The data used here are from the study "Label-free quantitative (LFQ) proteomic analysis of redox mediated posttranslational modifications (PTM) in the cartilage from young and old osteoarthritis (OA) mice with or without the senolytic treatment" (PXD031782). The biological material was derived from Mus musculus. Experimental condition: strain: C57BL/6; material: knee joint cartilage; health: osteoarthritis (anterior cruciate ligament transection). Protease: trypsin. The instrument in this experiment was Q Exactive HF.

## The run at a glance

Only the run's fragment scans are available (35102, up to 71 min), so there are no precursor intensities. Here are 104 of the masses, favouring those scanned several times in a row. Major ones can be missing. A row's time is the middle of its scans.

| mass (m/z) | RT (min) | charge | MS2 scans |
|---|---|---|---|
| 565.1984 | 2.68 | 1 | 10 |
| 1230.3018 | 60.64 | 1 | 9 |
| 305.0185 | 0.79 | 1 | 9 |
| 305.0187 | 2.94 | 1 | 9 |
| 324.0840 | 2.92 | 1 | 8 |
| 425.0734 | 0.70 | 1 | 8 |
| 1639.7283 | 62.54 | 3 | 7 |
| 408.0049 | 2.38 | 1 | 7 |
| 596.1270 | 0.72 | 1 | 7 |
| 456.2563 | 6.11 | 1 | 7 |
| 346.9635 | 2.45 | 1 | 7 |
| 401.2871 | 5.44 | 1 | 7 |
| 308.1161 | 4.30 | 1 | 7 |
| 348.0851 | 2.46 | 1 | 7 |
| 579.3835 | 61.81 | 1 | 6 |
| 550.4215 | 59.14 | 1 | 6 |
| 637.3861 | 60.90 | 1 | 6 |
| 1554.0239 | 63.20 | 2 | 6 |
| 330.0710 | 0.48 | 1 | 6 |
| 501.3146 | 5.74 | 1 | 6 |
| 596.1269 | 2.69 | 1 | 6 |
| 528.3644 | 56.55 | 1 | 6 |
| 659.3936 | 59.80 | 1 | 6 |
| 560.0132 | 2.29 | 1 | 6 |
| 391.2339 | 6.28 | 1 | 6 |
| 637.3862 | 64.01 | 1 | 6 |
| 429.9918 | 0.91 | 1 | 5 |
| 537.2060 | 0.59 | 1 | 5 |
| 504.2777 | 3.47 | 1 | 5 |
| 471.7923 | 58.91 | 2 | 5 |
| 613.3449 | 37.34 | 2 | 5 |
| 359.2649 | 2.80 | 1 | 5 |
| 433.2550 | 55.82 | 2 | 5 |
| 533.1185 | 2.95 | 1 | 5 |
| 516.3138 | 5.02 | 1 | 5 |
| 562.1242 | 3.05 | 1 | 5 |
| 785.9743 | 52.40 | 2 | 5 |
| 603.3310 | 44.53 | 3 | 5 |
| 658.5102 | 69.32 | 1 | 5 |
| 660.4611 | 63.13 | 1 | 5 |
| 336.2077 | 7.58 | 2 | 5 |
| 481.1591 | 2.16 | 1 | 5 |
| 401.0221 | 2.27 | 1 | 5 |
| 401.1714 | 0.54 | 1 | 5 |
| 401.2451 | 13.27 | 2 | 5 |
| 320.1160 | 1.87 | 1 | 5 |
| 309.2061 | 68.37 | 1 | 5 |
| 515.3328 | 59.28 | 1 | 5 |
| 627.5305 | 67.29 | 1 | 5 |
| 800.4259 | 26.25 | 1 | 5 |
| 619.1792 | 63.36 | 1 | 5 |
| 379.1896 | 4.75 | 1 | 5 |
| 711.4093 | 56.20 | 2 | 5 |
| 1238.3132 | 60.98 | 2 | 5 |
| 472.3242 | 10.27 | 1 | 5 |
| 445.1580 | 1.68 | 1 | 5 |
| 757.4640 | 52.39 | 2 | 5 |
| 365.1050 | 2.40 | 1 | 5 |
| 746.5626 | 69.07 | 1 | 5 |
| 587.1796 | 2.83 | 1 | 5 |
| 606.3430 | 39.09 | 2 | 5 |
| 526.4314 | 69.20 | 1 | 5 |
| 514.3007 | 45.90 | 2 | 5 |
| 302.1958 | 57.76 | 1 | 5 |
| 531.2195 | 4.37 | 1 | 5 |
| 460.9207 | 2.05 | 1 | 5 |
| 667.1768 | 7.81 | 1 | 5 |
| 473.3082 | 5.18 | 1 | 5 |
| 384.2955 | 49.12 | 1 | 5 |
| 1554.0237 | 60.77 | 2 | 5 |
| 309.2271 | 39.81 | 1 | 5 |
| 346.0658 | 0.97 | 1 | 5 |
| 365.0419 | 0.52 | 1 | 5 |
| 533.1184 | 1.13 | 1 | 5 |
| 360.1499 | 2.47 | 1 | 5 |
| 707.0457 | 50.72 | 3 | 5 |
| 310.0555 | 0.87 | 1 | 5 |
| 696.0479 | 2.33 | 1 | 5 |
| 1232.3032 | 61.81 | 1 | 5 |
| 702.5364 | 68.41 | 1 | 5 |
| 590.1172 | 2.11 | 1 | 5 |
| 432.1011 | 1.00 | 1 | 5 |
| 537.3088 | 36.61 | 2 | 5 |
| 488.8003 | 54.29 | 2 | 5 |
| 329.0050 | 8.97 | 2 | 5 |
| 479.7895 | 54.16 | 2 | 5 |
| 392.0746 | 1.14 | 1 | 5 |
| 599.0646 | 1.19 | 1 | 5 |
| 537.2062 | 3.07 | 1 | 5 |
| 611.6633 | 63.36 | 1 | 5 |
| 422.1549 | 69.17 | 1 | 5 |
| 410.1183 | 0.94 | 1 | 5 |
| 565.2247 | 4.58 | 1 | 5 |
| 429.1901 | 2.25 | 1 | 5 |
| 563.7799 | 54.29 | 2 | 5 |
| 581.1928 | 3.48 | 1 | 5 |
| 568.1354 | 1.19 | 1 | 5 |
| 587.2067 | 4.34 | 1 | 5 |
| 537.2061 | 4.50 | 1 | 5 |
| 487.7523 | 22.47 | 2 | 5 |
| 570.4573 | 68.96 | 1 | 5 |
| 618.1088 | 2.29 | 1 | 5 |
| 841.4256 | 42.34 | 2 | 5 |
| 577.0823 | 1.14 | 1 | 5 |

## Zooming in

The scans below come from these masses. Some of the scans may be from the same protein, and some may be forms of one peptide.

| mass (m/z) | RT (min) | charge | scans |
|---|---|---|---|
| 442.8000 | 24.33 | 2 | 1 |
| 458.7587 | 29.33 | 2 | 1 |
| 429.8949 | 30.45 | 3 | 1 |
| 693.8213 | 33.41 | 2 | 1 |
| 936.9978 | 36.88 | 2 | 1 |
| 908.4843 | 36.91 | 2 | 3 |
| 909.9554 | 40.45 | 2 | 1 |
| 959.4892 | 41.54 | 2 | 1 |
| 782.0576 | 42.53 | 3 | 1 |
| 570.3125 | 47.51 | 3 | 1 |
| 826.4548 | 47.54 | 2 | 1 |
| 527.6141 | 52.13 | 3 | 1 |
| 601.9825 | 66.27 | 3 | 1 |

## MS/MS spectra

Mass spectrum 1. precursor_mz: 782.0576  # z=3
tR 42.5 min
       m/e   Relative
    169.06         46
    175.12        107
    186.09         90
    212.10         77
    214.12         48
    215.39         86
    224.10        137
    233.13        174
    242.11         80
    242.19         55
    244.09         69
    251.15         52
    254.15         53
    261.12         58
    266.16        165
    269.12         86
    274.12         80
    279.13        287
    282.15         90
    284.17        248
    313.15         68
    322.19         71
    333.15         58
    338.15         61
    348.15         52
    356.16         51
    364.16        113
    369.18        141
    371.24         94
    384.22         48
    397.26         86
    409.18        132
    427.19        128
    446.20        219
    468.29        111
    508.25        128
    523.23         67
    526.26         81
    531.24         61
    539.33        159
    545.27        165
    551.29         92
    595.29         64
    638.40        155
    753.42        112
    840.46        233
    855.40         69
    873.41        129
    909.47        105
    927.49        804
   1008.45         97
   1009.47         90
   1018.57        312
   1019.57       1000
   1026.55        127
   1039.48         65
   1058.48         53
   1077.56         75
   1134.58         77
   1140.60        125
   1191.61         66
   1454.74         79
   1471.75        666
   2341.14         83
Identified fragments:
| m/z | ion |
|---|---|
| 284.17 | y2+ +HK |
| 397.26 | y3+ +L |
| 468.29 | y4+ +A |
| 539.33 | y5+ +A |
| 638.40 | y6+ +V |
| 753.42 | y7+ +D |
| 840.46 | y8+ +S |
| 927.49 | y9+ +S |
| 1026.55 | y10+ +V |
| 1140.60 | y11+ +N |
| 1471.75 | y14+ +PSF |
| 212.10 | b3+ +GGP |
| 269.12 | b4+ +G |
| 356.16 | b5+ +S |
| 427.19 | b6+ +A |
| 526.26 | b7+ +V |
| 873.41 | b10+ +SPY |
| 266.16 | y2-H2O+ |
| 909.47 | y9-H2O+ |
| 1454.74 | y14-NH3+ |
| 338.15 | b5-H2O+ |
| 409.18 | b6-H2O+ |
| 508.25 | b7-H2O+ |
| 595.29 | b8-H2O+ |
| 855.40 | b10-H2O+ |
| 1039.48 | b12-H2O+ |
| 214.12 | NV internal |
| 233.13 | PY-CO internal |
| 242.11 | PGS internal |
| 251.15 | LH internal |
| 261.12 | PY internal |
| 313.15 | PGSA internal |
| 322.19 | ALH internal |
| 348.15 | SPY internal |
| 446.20 | PSFN internal |
| 545.27 | PSFNV internal |
Peptide call: GGPGSAVSPYPSFNVSSDVAALHK - near certain, 99%
From: Annexin A1 (Anxa1, P10107)

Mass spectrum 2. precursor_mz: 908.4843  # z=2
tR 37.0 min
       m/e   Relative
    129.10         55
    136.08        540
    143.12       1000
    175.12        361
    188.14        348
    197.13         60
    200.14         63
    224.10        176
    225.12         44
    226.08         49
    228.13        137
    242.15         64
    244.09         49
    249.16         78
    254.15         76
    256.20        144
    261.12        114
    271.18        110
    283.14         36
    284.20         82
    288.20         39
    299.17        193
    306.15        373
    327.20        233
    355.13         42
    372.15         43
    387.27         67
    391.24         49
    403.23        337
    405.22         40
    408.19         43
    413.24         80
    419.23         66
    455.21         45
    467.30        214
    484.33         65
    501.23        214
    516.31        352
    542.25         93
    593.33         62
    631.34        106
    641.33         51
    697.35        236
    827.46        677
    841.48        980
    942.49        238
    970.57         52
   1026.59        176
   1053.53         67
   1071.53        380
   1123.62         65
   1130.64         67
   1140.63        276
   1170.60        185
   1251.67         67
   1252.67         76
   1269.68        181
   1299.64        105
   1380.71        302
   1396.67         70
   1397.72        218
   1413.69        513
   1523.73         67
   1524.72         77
Identified fragments:
| m/z | ion |
|---|---|
| 175.12 | y1+ +R |
| 288.20 | y2+ +L |
| 387.27 | y3+ +V |
| 516.31 | y4+ +E |
| 631.34 | y5+ +D |
| 841.48 | y7+ +PL |
| 1026.59 | y9+ +GK |
| 1140.63 | y10+ +N |
| 1269.68 | y11+ +E |
| 306.15 | b3+ +AAY |
| 419.23 | b4+ +L |
| 271.18 | y2-NH3+ |
| 1123.62 | y10-NH3+ |
| 1251.67 | y11-H2O+ |
| 1380.71 | y12-NH3+ |
| 391.24 | a4+ |
| 372.15 | QEN internal |
| 405.22 | YLQ internal |
| 455.21 | PLDE internal |
| 136.08 | imm(Y) |
| 1252.67 | y11-H2O+ isotope |
Peptide call: AAYLQENGKPLDEVLR - near certain, 99%
From: Annexin A1 (Anxa1, P10107)

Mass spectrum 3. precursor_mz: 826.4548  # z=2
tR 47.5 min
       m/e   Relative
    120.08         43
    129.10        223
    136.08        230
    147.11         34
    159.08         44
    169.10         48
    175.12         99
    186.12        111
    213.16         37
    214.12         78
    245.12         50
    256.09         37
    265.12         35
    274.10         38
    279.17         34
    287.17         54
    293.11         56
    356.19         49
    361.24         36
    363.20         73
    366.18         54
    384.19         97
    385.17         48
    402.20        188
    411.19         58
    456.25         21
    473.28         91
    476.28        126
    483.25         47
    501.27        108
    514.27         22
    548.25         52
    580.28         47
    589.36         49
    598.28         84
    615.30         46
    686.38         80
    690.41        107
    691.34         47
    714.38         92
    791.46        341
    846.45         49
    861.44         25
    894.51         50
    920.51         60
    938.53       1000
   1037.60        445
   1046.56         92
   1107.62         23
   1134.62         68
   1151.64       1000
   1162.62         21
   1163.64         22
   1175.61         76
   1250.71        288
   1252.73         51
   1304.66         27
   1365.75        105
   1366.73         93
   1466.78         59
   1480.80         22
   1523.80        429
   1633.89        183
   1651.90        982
Identified fragments:
| m/z | ion |
|---|---|
| 175.12 | y1+ +R |
| 363.20 | y3+ +TS |
| 476.28 | y4+ +L |
| 589.36 | y5+ +I |
| 690.41 | y6+ +T |
| 791.46 | y7+ +T |
| 938.53 | y8+ +F |
| 1037.60 | y9+ +V |
| 1151.64 | y10+ +N |
| 1250.71 | y11+ +V |
| 1365.75 | y12+ +D |
| 1466.78 | y13+ +T |
| 1523.80 | y14+ +G |
| 186.12 | b2+ +KG |
| 287.17 | b3+ +T |
| 402.20 | b4+ +D |
| 501.27 | b5+ +V |
| 615.30 | b6+ +N |
| 714.38 | b7+ +V |
| 861.44 | b8+ +F |
| 245.12 | y2-NH3+ |
| 920.51 | y8-H2O+ |
| 1134.62 | y10-NH3+ |
| 169.10 | b2-NH3+ |
| 384.19 | b4-H2O+ |
| 385.17 | b4-NH3+ |
| 483.25 | b5-H2O+ |
| 598.28 | b6-NH3+ |
| 686.38 | a7+ |
| 1651.90 | p+ |
| 159.08 | GT internal |
| 214.12 | VN internal |
| 256.09 | GTD-H2O internal |
| 274.10 | GTD internal |
| 120.08 | imm(F) |
Peptide call: KGTDVNVFTTILTSR - near certain, 99%
From: Annexin A1 (Anxa1, P10107)

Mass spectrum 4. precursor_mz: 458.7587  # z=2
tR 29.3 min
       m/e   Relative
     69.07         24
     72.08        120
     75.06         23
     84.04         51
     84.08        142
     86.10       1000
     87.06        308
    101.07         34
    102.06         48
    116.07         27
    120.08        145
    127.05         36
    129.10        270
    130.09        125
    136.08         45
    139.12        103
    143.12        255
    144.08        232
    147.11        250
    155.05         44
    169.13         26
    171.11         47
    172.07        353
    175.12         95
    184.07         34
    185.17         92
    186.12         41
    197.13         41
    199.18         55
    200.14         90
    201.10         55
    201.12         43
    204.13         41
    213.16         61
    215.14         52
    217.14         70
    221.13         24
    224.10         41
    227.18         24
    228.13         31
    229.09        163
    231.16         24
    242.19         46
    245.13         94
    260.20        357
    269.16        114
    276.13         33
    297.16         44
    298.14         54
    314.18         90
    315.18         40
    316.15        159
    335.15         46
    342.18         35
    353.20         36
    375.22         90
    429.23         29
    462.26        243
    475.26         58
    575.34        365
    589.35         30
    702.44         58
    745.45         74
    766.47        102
Identified fragments:
| m/z | ion |
|---|---|
| 147.11 | y1+ +K |
| 260.20 | y2+ +L |
| 375.22 | y3+ +D |
| 462.26 | y4+ +S |
| 575.34 | y5+ +I |
| 745.45 | y7+ +GI |
| 172.07 | b2+ +[Carbamidomethyl]-GG |
| 229.09 | b3+ +G |
| 342.18 | b4+ +I |
| 129.10 | y1-H2O+ |
| 130.09 | y1-NH3+ |
| 242.19 | y2-H2O+ |
| 87.06 | a1+ |
| 144.08 | a2+ |
| 201.10 | a3+ |
| 314.18 | a4+ |
| 143.12 | GI-CO internal |
| 171.11 | GI internal |
| 199.18 | II-CO internal |
| 201.12 | IS internal |
| 227.18 | II internal |
| 228.13 | GGI internal |
| 298.14 | ISD-H2O internal |
| 316.15 | ISD internal |
| 429.23 | IISD internal |
| 84.08 | imm(K-NH3) |
| 86.10 | imm(L/I) |
Peptide call: [Carbamidomethyl]-GGGIISDLK - likely, 70%; or none of these - long shot, 30%
From: CD177 antigen (Cd177, Q8R2S8), if the peptide is right

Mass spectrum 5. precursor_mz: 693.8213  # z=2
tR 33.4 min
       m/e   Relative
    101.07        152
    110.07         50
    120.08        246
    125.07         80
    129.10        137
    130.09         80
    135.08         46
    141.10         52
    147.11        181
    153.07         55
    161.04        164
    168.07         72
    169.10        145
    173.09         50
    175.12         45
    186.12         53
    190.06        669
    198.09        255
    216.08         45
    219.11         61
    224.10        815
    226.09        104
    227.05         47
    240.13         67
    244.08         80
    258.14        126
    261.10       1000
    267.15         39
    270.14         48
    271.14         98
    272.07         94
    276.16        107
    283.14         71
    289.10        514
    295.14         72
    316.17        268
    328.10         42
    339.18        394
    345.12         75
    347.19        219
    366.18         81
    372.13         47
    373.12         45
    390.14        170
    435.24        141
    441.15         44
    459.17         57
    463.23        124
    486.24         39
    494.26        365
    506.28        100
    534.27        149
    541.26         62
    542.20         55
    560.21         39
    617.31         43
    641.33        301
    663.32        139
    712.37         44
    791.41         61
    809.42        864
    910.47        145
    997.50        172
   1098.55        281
Identified fragments:
| m/z | ion |
|---|---|
| 147.11 | y1+ +K |
| 276.16 | y2+ +E |
| 347.19 | y3+ +A |
| 494.26 | y4+ +F |
| 641.33 | y5+ +F |
| 712.37 | y6+ +A |
| 809.42 | y7+ +P |
| 910.47 | y8+ +T |
| 997.50 | y9+ +S |
| 1098.55 | y10+ +T |
| 289.10 | b2+ +[Carbamidomethyl]-C[Carbamidomethyl]A |
| 390.14 | b3+ +T |
| 129.10 | y1-H2O+ |
| 130.09 | y1-NH3+ |
| 258.14 | y2-H2O+ |
| 791.41 | y7-H2O+ |
| 541.26 | y10-NH3++ |
| 372.13 | b3-H2O+ |
| 459.17 | b4-H2O+ |
| 560.21 | b5-H2O+ |
| 190.06 | a1+ |
| 261.10 | a2+ |
| 141.10 | PA-CO internal |
| 169.10 | PA internal |
| 173.09 | AT internal |
| 219.11 | AF internal |
| 267.15 | FF-CO internal |
| 270.14 | TPA internal |
| 295.14 | FF internal |
| 316.17 | PAF internal |
| 366.18 | AFF internal |
| 463.23 | PAFF internal |
| 534.27 | PAFFA internal |
| 663.32 | PAFFAE internal |
| 120.08 | imm(F) |
Peptide call: [Carbamidomethyl]-C[Carbamidomethyl]ATSTPAFFAEK - toss-up, 60%; or none of these - toss-up, 40%
From: Annexin A1 (Anxa1, P10107), if the peptide is right

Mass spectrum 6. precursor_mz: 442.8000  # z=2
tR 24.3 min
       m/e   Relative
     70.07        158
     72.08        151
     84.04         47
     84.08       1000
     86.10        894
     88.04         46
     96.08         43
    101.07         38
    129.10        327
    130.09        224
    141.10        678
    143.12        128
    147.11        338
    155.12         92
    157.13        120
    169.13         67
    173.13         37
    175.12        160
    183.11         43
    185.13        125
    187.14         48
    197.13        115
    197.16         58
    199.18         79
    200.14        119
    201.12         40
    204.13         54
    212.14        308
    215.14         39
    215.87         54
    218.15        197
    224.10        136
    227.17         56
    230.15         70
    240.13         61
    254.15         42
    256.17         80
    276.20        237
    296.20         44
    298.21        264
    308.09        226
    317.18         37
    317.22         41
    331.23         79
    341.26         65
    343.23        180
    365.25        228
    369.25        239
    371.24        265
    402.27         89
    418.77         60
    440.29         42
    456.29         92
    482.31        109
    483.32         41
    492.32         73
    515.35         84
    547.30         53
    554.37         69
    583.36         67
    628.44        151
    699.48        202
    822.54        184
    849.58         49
Identified fragments:
| m/z | ion |
|---|---|
| 147.11 | y1+ +K |
| 218.15 | y2+ +A |
| 331.23 | y3+ +L |
| 402.27 | y4+ +A |
| 515.35 | y5+ +L |
| 628.44 | y6+ +L |
| 699.48 | y7+ +A |
| 554.37 | b5+ |
| 129.10 | y1-H2O+ |
| 130.09 | y1-NH3+ |
| 200.14 | y2-H2O+ |
| 201.12 | y2-NH3+ |
| 240.13 | b2-NH3+ |
| 256.17 | ALA internal |
| 298.21 | ALL internal |
| 369.25 | ALLA internal |
| 84.08 | imm(K-NH3) |
| 86.10 | imm(L/I) |
Peptide call: [Carbamidomethyl]-KALLALAK - likely, 75%; or none of these - long shot, 25%
From: Annexin A1 (Anxa1, P10107), if the peptide is right

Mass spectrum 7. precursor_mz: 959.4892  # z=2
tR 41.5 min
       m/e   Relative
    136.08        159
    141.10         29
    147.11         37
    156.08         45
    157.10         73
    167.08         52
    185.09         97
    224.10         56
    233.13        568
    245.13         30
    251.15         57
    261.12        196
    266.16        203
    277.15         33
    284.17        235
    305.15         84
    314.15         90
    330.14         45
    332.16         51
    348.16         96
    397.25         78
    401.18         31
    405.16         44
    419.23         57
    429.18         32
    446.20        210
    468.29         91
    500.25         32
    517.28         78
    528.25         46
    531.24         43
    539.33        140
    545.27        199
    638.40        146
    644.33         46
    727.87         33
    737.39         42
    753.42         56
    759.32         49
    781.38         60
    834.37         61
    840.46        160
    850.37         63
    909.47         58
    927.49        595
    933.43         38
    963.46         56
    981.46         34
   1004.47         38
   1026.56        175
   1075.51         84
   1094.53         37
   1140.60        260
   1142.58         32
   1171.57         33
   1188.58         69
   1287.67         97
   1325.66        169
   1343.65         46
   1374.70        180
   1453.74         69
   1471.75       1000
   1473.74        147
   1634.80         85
Compared with scan 1, the neutral mass is about 426.19 Da lighter. Shared peaks include scan 1's y5+, y6+, y7+, y8+, y9+, y10+, y11+ and y14+.
Identified fragments:
| m/z | ion |
|---|---|
| 147.11 | y1+ +K |
| 284.17 | y2+ +H |
| 397.25 | y3+ +L |
| 468.29 | y4+ +A |
| 539.33 | y5+ +A |
| 638.40 | y6+ +V |
| 753.42 | y7+ +D |
| 840.46 | y8+ +S |
| 927.49 | y9+ +S |
| 1026.56 | y10+ +V |
| 1140.60 | y11+ +N |
| 1287.67 | y12+ +F |
| 644.33 | y12++ |
| 1374.70 | y13+ +S |
| 1471.75 | y14+ +P |
| 1634.80 | b16+ |
| 909.47 | y9-H2O+ |
| 1453.74 | y14-H2O+ |
| 727.87 | y14-NH3++ |
| 157.10 | SP-CO internal |
| 167.08 | SP-H2O internal |
| 185.09 | SP internal |
| 233.13 | PY-CO internal |
| 251.15 | LH internal |
| 261.12 | PY internal |
| 314.15 | PSF-H2O internal |
| 330.14 | SPY-H2O internal |
| 332.16 | PSF internal |
| 348.16 | SPY internal |
| 446.20 | PSFN internal |
| 545.27 | PSFNV internal |
| 136.08 | imm(Y) |
Peptide call: VSPYPSFNVSSDVAALHK - near certain, 99%
From: Annexin A1 (Anxa1, P10107)

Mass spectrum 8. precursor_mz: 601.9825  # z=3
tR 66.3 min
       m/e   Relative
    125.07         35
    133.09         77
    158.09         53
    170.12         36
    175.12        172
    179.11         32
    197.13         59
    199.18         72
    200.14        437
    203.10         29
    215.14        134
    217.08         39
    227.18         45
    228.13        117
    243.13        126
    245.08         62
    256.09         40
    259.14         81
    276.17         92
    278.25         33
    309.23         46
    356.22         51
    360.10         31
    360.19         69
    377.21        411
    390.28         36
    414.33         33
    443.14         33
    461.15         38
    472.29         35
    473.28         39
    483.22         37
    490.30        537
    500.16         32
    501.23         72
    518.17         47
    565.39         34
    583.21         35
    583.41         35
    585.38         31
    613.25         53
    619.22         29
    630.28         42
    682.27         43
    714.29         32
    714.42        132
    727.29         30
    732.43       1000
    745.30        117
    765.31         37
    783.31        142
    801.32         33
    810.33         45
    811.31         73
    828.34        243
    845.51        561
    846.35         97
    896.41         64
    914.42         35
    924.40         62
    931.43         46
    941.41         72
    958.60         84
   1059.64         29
Identified fragments:
| m/z | ion |
|---|---|
| 175.12 | y1+ +R |
| 276.17 | y2+ +T |
| 377.21 | y3+ +T |
| 490.30 | y4+ +L |
| 732.43 | y6+ +EI |
| 845.51 | y7+ +I |
| 958.60 | y8+ +L |
| 1059.64 | y9+ +T |
| 228.13 | b2+ +[Carbamidomethyl]-GL |
| 501.23 | b5+ +GTD |
| 630.28 | b6+ +E |
| 745.30 | b7+ +D |
| 846.35 | b8+ +T |
| 158.09 | y1-NH3+ |
| 259.14 | y2-NH3+ |
| 360.19 | y3-NH3+ |
| 472.29 | y4-H2O+ |
| 585.38 | y5-H2O+ |
| 714.42 | y6-H2O+ |
| 483.22 | b5-H2O+ |
| 727.29 | b7-H2O+ |
| 828.34 | b8-H2O+ |
| 200.14 | a2+ |
| 197.13 | TL-H2O internal |
| 199.18 | LI-CO internal |
| 203.10 | TT internal |
| 215.14 | TL internal |
| 217.08 | TD internal |
| 227.18 | LI internal |
| 243.13 | IE internal |
| 245.08 | DE internal |
| 356.22 | LIE internal |
| 360.10 | DED internal |
| 461.15 | TDED internal |
Peptide call: [Carbamidomethyl]-GLGTDEDTLIEILTTR - likely, 70%; or none of these - long shot, 30%
From: Annexin A1 (Anxa1, P10107), if the peptide is right

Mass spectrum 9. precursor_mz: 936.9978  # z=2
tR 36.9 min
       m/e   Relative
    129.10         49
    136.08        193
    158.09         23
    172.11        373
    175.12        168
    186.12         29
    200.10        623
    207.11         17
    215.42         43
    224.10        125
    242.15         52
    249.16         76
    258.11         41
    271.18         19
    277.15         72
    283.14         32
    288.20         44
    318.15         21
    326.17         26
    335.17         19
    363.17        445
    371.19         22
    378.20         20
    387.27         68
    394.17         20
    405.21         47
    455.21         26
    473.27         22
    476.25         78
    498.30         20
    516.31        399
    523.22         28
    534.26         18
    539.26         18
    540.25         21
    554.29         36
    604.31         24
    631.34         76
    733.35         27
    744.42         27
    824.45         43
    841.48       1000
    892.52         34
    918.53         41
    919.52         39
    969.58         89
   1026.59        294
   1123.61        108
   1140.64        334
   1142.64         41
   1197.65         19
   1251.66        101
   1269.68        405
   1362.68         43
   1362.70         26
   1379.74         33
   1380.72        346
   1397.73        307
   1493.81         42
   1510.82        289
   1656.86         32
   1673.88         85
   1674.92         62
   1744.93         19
Against scan 2, the neutral mass is about 57.03 Da heavier. Shared peaks include scan 2's y2+, y3+, y4+, y5+, y7+, y9+, y10+ and y11+. Shifted by that mass: that scan's b3+ to 363.17, b4+ to 476.25.
Identified fragments:
| m/z | ion |
|---|---|
| 175.12 | y1+ +R |
| 288.20 | y2+ +L |
| 387.27 | y3+ +V |
| 516.31 | y4+ +E |
| 631.34 | y5+ +D |
| 744.42 | y6+ +L |
| 841.48 | y7+ +P |
| 969.58 | y8+ +K |
| 1026.59 | y9+ +G |
| 1140.64 | y10+ +N |
| 1269.68 | y11+ +E |
| 1397.73 | y12+ +Q |
| 1510.82 | y13+ +L |
| 1673.88 | y14+ +Y |
| 1744.93 | y15+ +A |
| 200.10 | b2+ +[Carbamidomethyl]-AA |
| 363.17 | b3+ +Y |
| 476.25 | b4+ +L |
| 604.31 | b5+ +Q |
| 733.35 | b6+ +E |
| 158.09 | y1-NH3+ |
| 271.18 | y2-NH3+ |
| 498.30 | y4-H2O+ |
| 824.45 | y7-NH3+ |
| 1123.61 | y10-NH3+ |
| 1379.74 | y12-H2O+ |
| 1380.72 | y12-NH3+ |
| 1493.81 | y13-NH3+ |
| 1656.86 | y14-NH3+ |
| 172.11 | a2+ |
| 335.17 | a3+ |
| 186.12 | GK internal |
| 242.15 | LQ internal |
| 249.16 | YL-CO internal |
| 258.11 | QE internal |
| 277.15 | YL internal |
| 326.17 | PLD internal |
| 371.19 | LQE internal |
| 405.21 | YLQ internal |
| 455.21 | PLDE internal |
| 534.26 | YLQE internal |
| 554.29 | PLDEV internal |
| 136.08 | imm(Y) |
Peptide call: [Carbamidomethyl]-AAYLQENGKPLDEVLR - very likely, 90%
From: Annexin A1 (Anxa1, P10107)

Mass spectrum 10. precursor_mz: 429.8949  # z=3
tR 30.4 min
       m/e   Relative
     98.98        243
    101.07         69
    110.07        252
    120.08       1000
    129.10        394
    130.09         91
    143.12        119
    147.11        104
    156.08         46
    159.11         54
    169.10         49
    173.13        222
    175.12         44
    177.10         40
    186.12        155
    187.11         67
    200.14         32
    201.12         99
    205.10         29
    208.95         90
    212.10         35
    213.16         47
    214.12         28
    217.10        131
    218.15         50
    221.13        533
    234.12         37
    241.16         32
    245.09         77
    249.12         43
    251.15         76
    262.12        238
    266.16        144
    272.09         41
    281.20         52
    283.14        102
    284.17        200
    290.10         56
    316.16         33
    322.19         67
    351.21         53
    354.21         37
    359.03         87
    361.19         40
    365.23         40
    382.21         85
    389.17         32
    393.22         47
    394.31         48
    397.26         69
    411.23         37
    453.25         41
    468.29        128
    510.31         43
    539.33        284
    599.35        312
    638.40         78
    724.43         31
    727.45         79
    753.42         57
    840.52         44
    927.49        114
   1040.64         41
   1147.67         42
Relative to scan 7, this peptide measures about 630.30 Da lighter. The peaks in common include that scan's y1+, y2+, y3+, y4+, y5+, y6+, y7+ and y9+.
Identified fragments:
| m/z | ion |
|---|---|
| 147.11 | y1+ +K |
| 284.17 | y2+ +H |
| 397.26 | y3+ +L |
| 468.29 | y4+ +A |
| 539.33 | y5+ +A |
| 638.40 | y6+ +V |
| 753.42 | y7+ +D |
| 927.49 | y9+ +SS |
| 262.12 | b2+ +FN |
| 361.19 | b3+ +V |
| 129.10 | y1-H2O+ |
| 130.09 | y1-NH3+ |
| 266.16 | y2-H2O+ |
| 245.09 | b2-NH3+ |
| 234.12 | a2+ |
| 272.09 | SSD-H2O internal |
| 290.10 | SSD internal |
| 322.19 | ALH internal |
| 389.17 | VSSD internal |
| 393.22 | AALH internal |
| 110.07 | imm(H) |
| 120.08 | imm(F) |
Peptide call: FNVSSDVAALHK - near certain, 99%
From: Annexin A1 (Anxa1, P10107)

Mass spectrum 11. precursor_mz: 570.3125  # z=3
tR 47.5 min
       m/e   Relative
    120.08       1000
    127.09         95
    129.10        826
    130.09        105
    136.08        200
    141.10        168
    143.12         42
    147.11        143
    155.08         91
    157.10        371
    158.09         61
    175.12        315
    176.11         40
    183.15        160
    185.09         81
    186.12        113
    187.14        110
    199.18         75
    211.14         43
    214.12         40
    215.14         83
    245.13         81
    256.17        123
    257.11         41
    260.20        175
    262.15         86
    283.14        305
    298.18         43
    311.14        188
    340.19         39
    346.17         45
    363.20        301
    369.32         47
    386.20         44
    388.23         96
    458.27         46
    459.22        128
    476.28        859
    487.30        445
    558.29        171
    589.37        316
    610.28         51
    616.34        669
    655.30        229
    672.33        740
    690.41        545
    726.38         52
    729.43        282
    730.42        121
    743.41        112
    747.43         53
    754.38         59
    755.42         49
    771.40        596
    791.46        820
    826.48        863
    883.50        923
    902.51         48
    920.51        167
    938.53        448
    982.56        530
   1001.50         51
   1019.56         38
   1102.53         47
Compared with scan 3, the neutral mass is about 57.02 Da heavier. Recurring here: scan 3's y1+, y3+, y4+, y5+, y6+, y7+ and y8+. Moved by the same mass: that scan's b4+ to 459.22, b5+ to 558.29, b6+ to 672.33, b7+ to 771.40.
Identified fragments:
| m/z | ion |
|---|---|
| 175.12 | y1+ +R |
| 262.15 | y2+ +S |
| 363.20 | y3+ +T |
| 476.28 | y4+ +L |
| 589.37 | y5+ +I |
| 690.41 | y6+ +T |
| 791.46 | y7+ +T |
| 938.53 | y8+ +F |
| 186.12 | b1+ +[Carbamidomethyl]-K |
| 459.22 | b4+ +GTD |
| 558.29 | b5+ +V |
| 672.33 | b6+ +N |
| 771.40 | b7+ +V |
| 386.20 | b7++ |
| 158.09 | y1-NH3+ |
| 245.13 | y2-NH3+ |
| 346.17 | y3-NH3+ |
| 458.27 | y4-H2O+ |
| 920.51 | y8-H2O+ |
| 655.30 | b6-NH3+ |
| 754.38 | b7-NH3+ |
| 1001.50 | b9-H2O+ |
| 743.41 | a7+ |
| 187.14 | TI-CO internal |
| 214.12 | VN internal |
| 215.14 | TI internal |
| 120.08 | imm(F) |
Peptide call: [Carbamidomethyl]-KGTDVNVFTTILTSR - toss-up, 50%; or KGTD[Carbamidomethyl]VNVFTTILTSR - long shot, 20%; or none of these - long shot, 30%
From: Annexin A1 (Anxa1, P10107), if the peptide is right

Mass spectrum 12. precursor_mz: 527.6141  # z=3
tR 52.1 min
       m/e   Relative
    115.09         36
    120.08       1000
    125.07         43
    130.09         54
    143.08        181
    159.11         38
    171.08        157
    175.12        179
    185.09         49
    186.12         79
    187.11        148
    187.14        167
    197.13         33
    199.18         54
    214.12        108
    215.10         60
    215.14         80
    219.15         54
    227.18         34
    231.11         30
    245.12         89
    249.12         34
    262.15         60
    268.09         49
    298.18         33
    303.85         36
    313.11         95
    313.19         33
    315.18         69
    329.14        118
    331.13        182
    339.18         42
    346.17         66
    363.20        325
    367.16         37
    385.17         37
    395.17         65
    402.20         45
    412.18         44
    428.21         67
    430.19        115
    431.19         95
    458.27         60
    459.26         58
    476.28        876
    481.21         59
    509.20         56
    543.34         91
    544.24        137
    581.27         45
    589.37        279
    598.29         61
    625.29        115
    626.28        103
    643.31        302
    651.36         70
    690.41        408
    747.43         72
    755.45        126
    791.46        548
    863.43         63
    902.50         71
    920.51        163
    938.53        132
Relative to scan 3, this peptide measures about 71.07 Da lighter. Recurring here: that scan's y1+, y3+, y4+, y5+, y6+, y7+ and y8+. Moved by the same mass: scan 3's b4+ to 331.13 (b3+ here), b5+ to 430.19 (b4+ here), b6+ to 544.24 (b5+ here), b7+ to 643.31 (b6+ here).
Identified fragments:
| m/z | ion |
|---|---|
| 175.12 | y1+ +R |
| 262.15 | y2+ +S |
| 363.20 | y3+ +T |
| 476.28 | y4+ +L |
| 589.37 | y5+ +I |
| 690.41 | y6+ +T |
| 791.46 | y7+ +T |
| 938.53 | y8+ +F |
| 331.13 | b3+ +[Carbamidomethyl]-GTD |
| 430.19 | b4+ +V |
| 544.24 | b5+ +N |
| 643.31 | b6+ +V |
| 245.12 | y2-NH3+ |
| 346.17 | y3-NH3+ |
| 458.27 | y4-H2O+ |
| 459.26 | y4-NH3+ |
| 920.51 | y8-H2O+ |
| 313.11 | b3-H2O+ |
| 412.18 | b4-H2O+ |
| 625.29 | b6-H2O+ |
| 626.28 | b6-NH3+ |
| 402.20 | a4+ |
| 186.12 | VN-CO internal |
| 187.11 | DV-CO internal |
| 187.14 | TI-CO internal |
| 197.13 | TI-H2O internal |
| 199.18 | IL-CO internal |
| 214.12 | VN internal |
| 215.10 | DV internal |
| 215.14 | TI internal |
| 227.18 | IL internal |
| 231.11 | FT-H2O internal |
| 249.12 | FT internal |
| 313.19 | VNV internal |
| 329.14 | DVN internal |
| 428.21 | DVNV internal |
| 120.08 | imm(F) |
Peptide call: [Carbamidomethyl]-GTDVNVFTTILTSR - likely, 70%; or none of these - long shot, 30%
From: Annexin A1 (Anxa1, P10107), if the peptide is right

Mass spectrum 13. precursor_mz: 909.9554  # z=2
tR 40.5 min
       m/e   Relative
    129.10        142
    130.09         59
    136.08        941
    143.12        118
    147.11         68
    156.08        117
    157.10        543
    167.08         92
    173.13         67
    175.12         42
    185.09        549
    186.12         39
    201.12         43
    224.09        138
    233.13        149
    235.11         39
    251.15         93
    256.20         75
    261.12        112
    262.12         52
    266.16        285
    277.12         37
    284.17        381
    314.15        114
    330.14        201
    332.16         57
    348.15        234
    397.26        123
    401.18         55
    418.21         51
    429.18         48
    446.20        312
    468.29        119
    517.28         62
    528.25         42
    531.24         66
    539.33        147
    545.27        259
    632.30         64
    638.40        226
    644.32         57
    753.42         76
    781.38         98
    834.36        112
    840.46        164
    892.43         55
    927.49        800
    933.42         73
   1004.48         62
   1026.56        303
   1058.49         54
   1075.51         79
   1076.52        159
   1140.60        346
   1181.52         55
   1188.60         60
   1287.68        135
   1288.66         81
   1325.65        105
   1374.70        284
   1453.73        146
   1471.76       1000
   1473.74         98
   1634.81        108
Relative to scan 7, this peptide measures about 99.07 Da lighter. Shared peaks include scan 7's y6+, y8+, y9+, y10+, y11+, y12+, y13+ and y14+.
Identified fragments:
| m/z | ion |
|---|---|
| 147.11 | y1+ +K |
| 284.17 | y2+ +H |
| 397.26 | y3+ +L |
| 468.29 | y4+ +A |
| 539.33 | y5+ +A |
| 638.40 | y6+ +V |
| 840.46 | y8+ +SD |
| 927.49 | y9+ +S |
| 1026.56 | y10+ +V |
| 1140.60 | y11+ +N |
| 1287.68 | y12+ +F |
| 1374.70 | y13+ +S |
| 1471.76 | y14+ +P |
| 1634.81 | y15+ +Y |
| 185.09 | b2+ +SP |
| 348.15 | b3+ +Y |
| 892.43 | b8+ |
| 1181.52 | b11+ +SSD |
| 129.10 | y1-H2O+ |
| 130.09 | y1-NH3+ |
| 266.16 | y2-H2O+ |
| 1453.73 | y14-H2O+ |
| 167.08 | b2-H2O+ |
| 330.14 | b3-H2O+ |
| 157.10 | a2+ |
| 233.13 | PY-CO internal |
| 235.11 | SF internal |
| 251.15 | LH internal |
| 261.12 | PY internal |
| 262.12 | FN internal |
| 314.15 | PSF-H2O internal |
| 332.16 | PSF internal |
| 446.20 | PSFN internal |
| 545.27 | PSFNV internal |
| 632.30 | PSFNVS internal |
| 136.08 | imm(Y) |
Peptide call: SPYPSFNVSSDVAALHK - near certain, 99%
From: Annexin A1 (Anxa1, P10107)

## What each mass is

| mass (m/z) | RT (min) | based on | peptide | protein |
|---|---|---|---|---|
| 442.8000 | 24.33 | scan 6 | [Carbamidomethyl]-KALLALAK (uncertain) | Anxa1, if the peptide is right |
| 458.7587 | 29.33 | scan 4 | [Carbamidomethyl]-GGGIISDLK (uncertain) | Cd177, if the peptide is right |
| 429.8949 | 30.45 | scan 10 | FNVSSDVAALHK | Anxa1 |
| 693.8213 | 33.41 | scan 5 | [Carbamidomethyl]-C[Carbamidomethyl]ATSTPAFFAEK (uncertain) | Anxa1, if the peptide is right |
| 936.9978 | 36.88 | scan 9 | [Carbamidomethyl]-AAYLQENGKPLDEVLR | Anxa1 |
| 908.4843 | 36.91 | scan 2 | AAYLQENGKPLDEVLR | Anxa1 |
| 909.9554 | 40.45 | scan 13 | SPYPSFNVSSDVAALHK | Anxa1 |
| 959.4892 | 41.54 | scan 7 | VSPYPSFNVSSDVAALHK | Anxa1 |
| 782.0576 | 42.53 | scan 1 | GGPGSAVSPYPSFNVSSDVAALHK | Anxa1 |
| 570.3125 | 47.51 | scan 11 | [Carbamidomethyl]-KGTDVNVFTTILTSR (uncertain) | Anxa1, if the peptide is right |
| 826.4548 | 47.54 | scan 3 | KGTDVNVFTTILTSR | Anxa1 |
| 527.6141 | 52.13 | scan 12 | [Carbamidomethyl]-GTDVNVFTTILTSR (uncertain) | Anxa1, if the peptide is right |
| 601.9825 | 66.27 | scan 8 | [Carbamidomethyl]-GLGTDEDTLIEILTTR (uncertain) | Anxa1, if the peptide is right |

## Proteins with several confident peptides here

- Scans 1, 2, 3, 7, 9, 10 and 13: 6 peptides of Annexin A1 (Anxa1, P10107). These scans cover residues 30-53, 82-97 and 214-228 of its 346 residues. Scans 5, 6, 8, 11 and 12 may belong here too.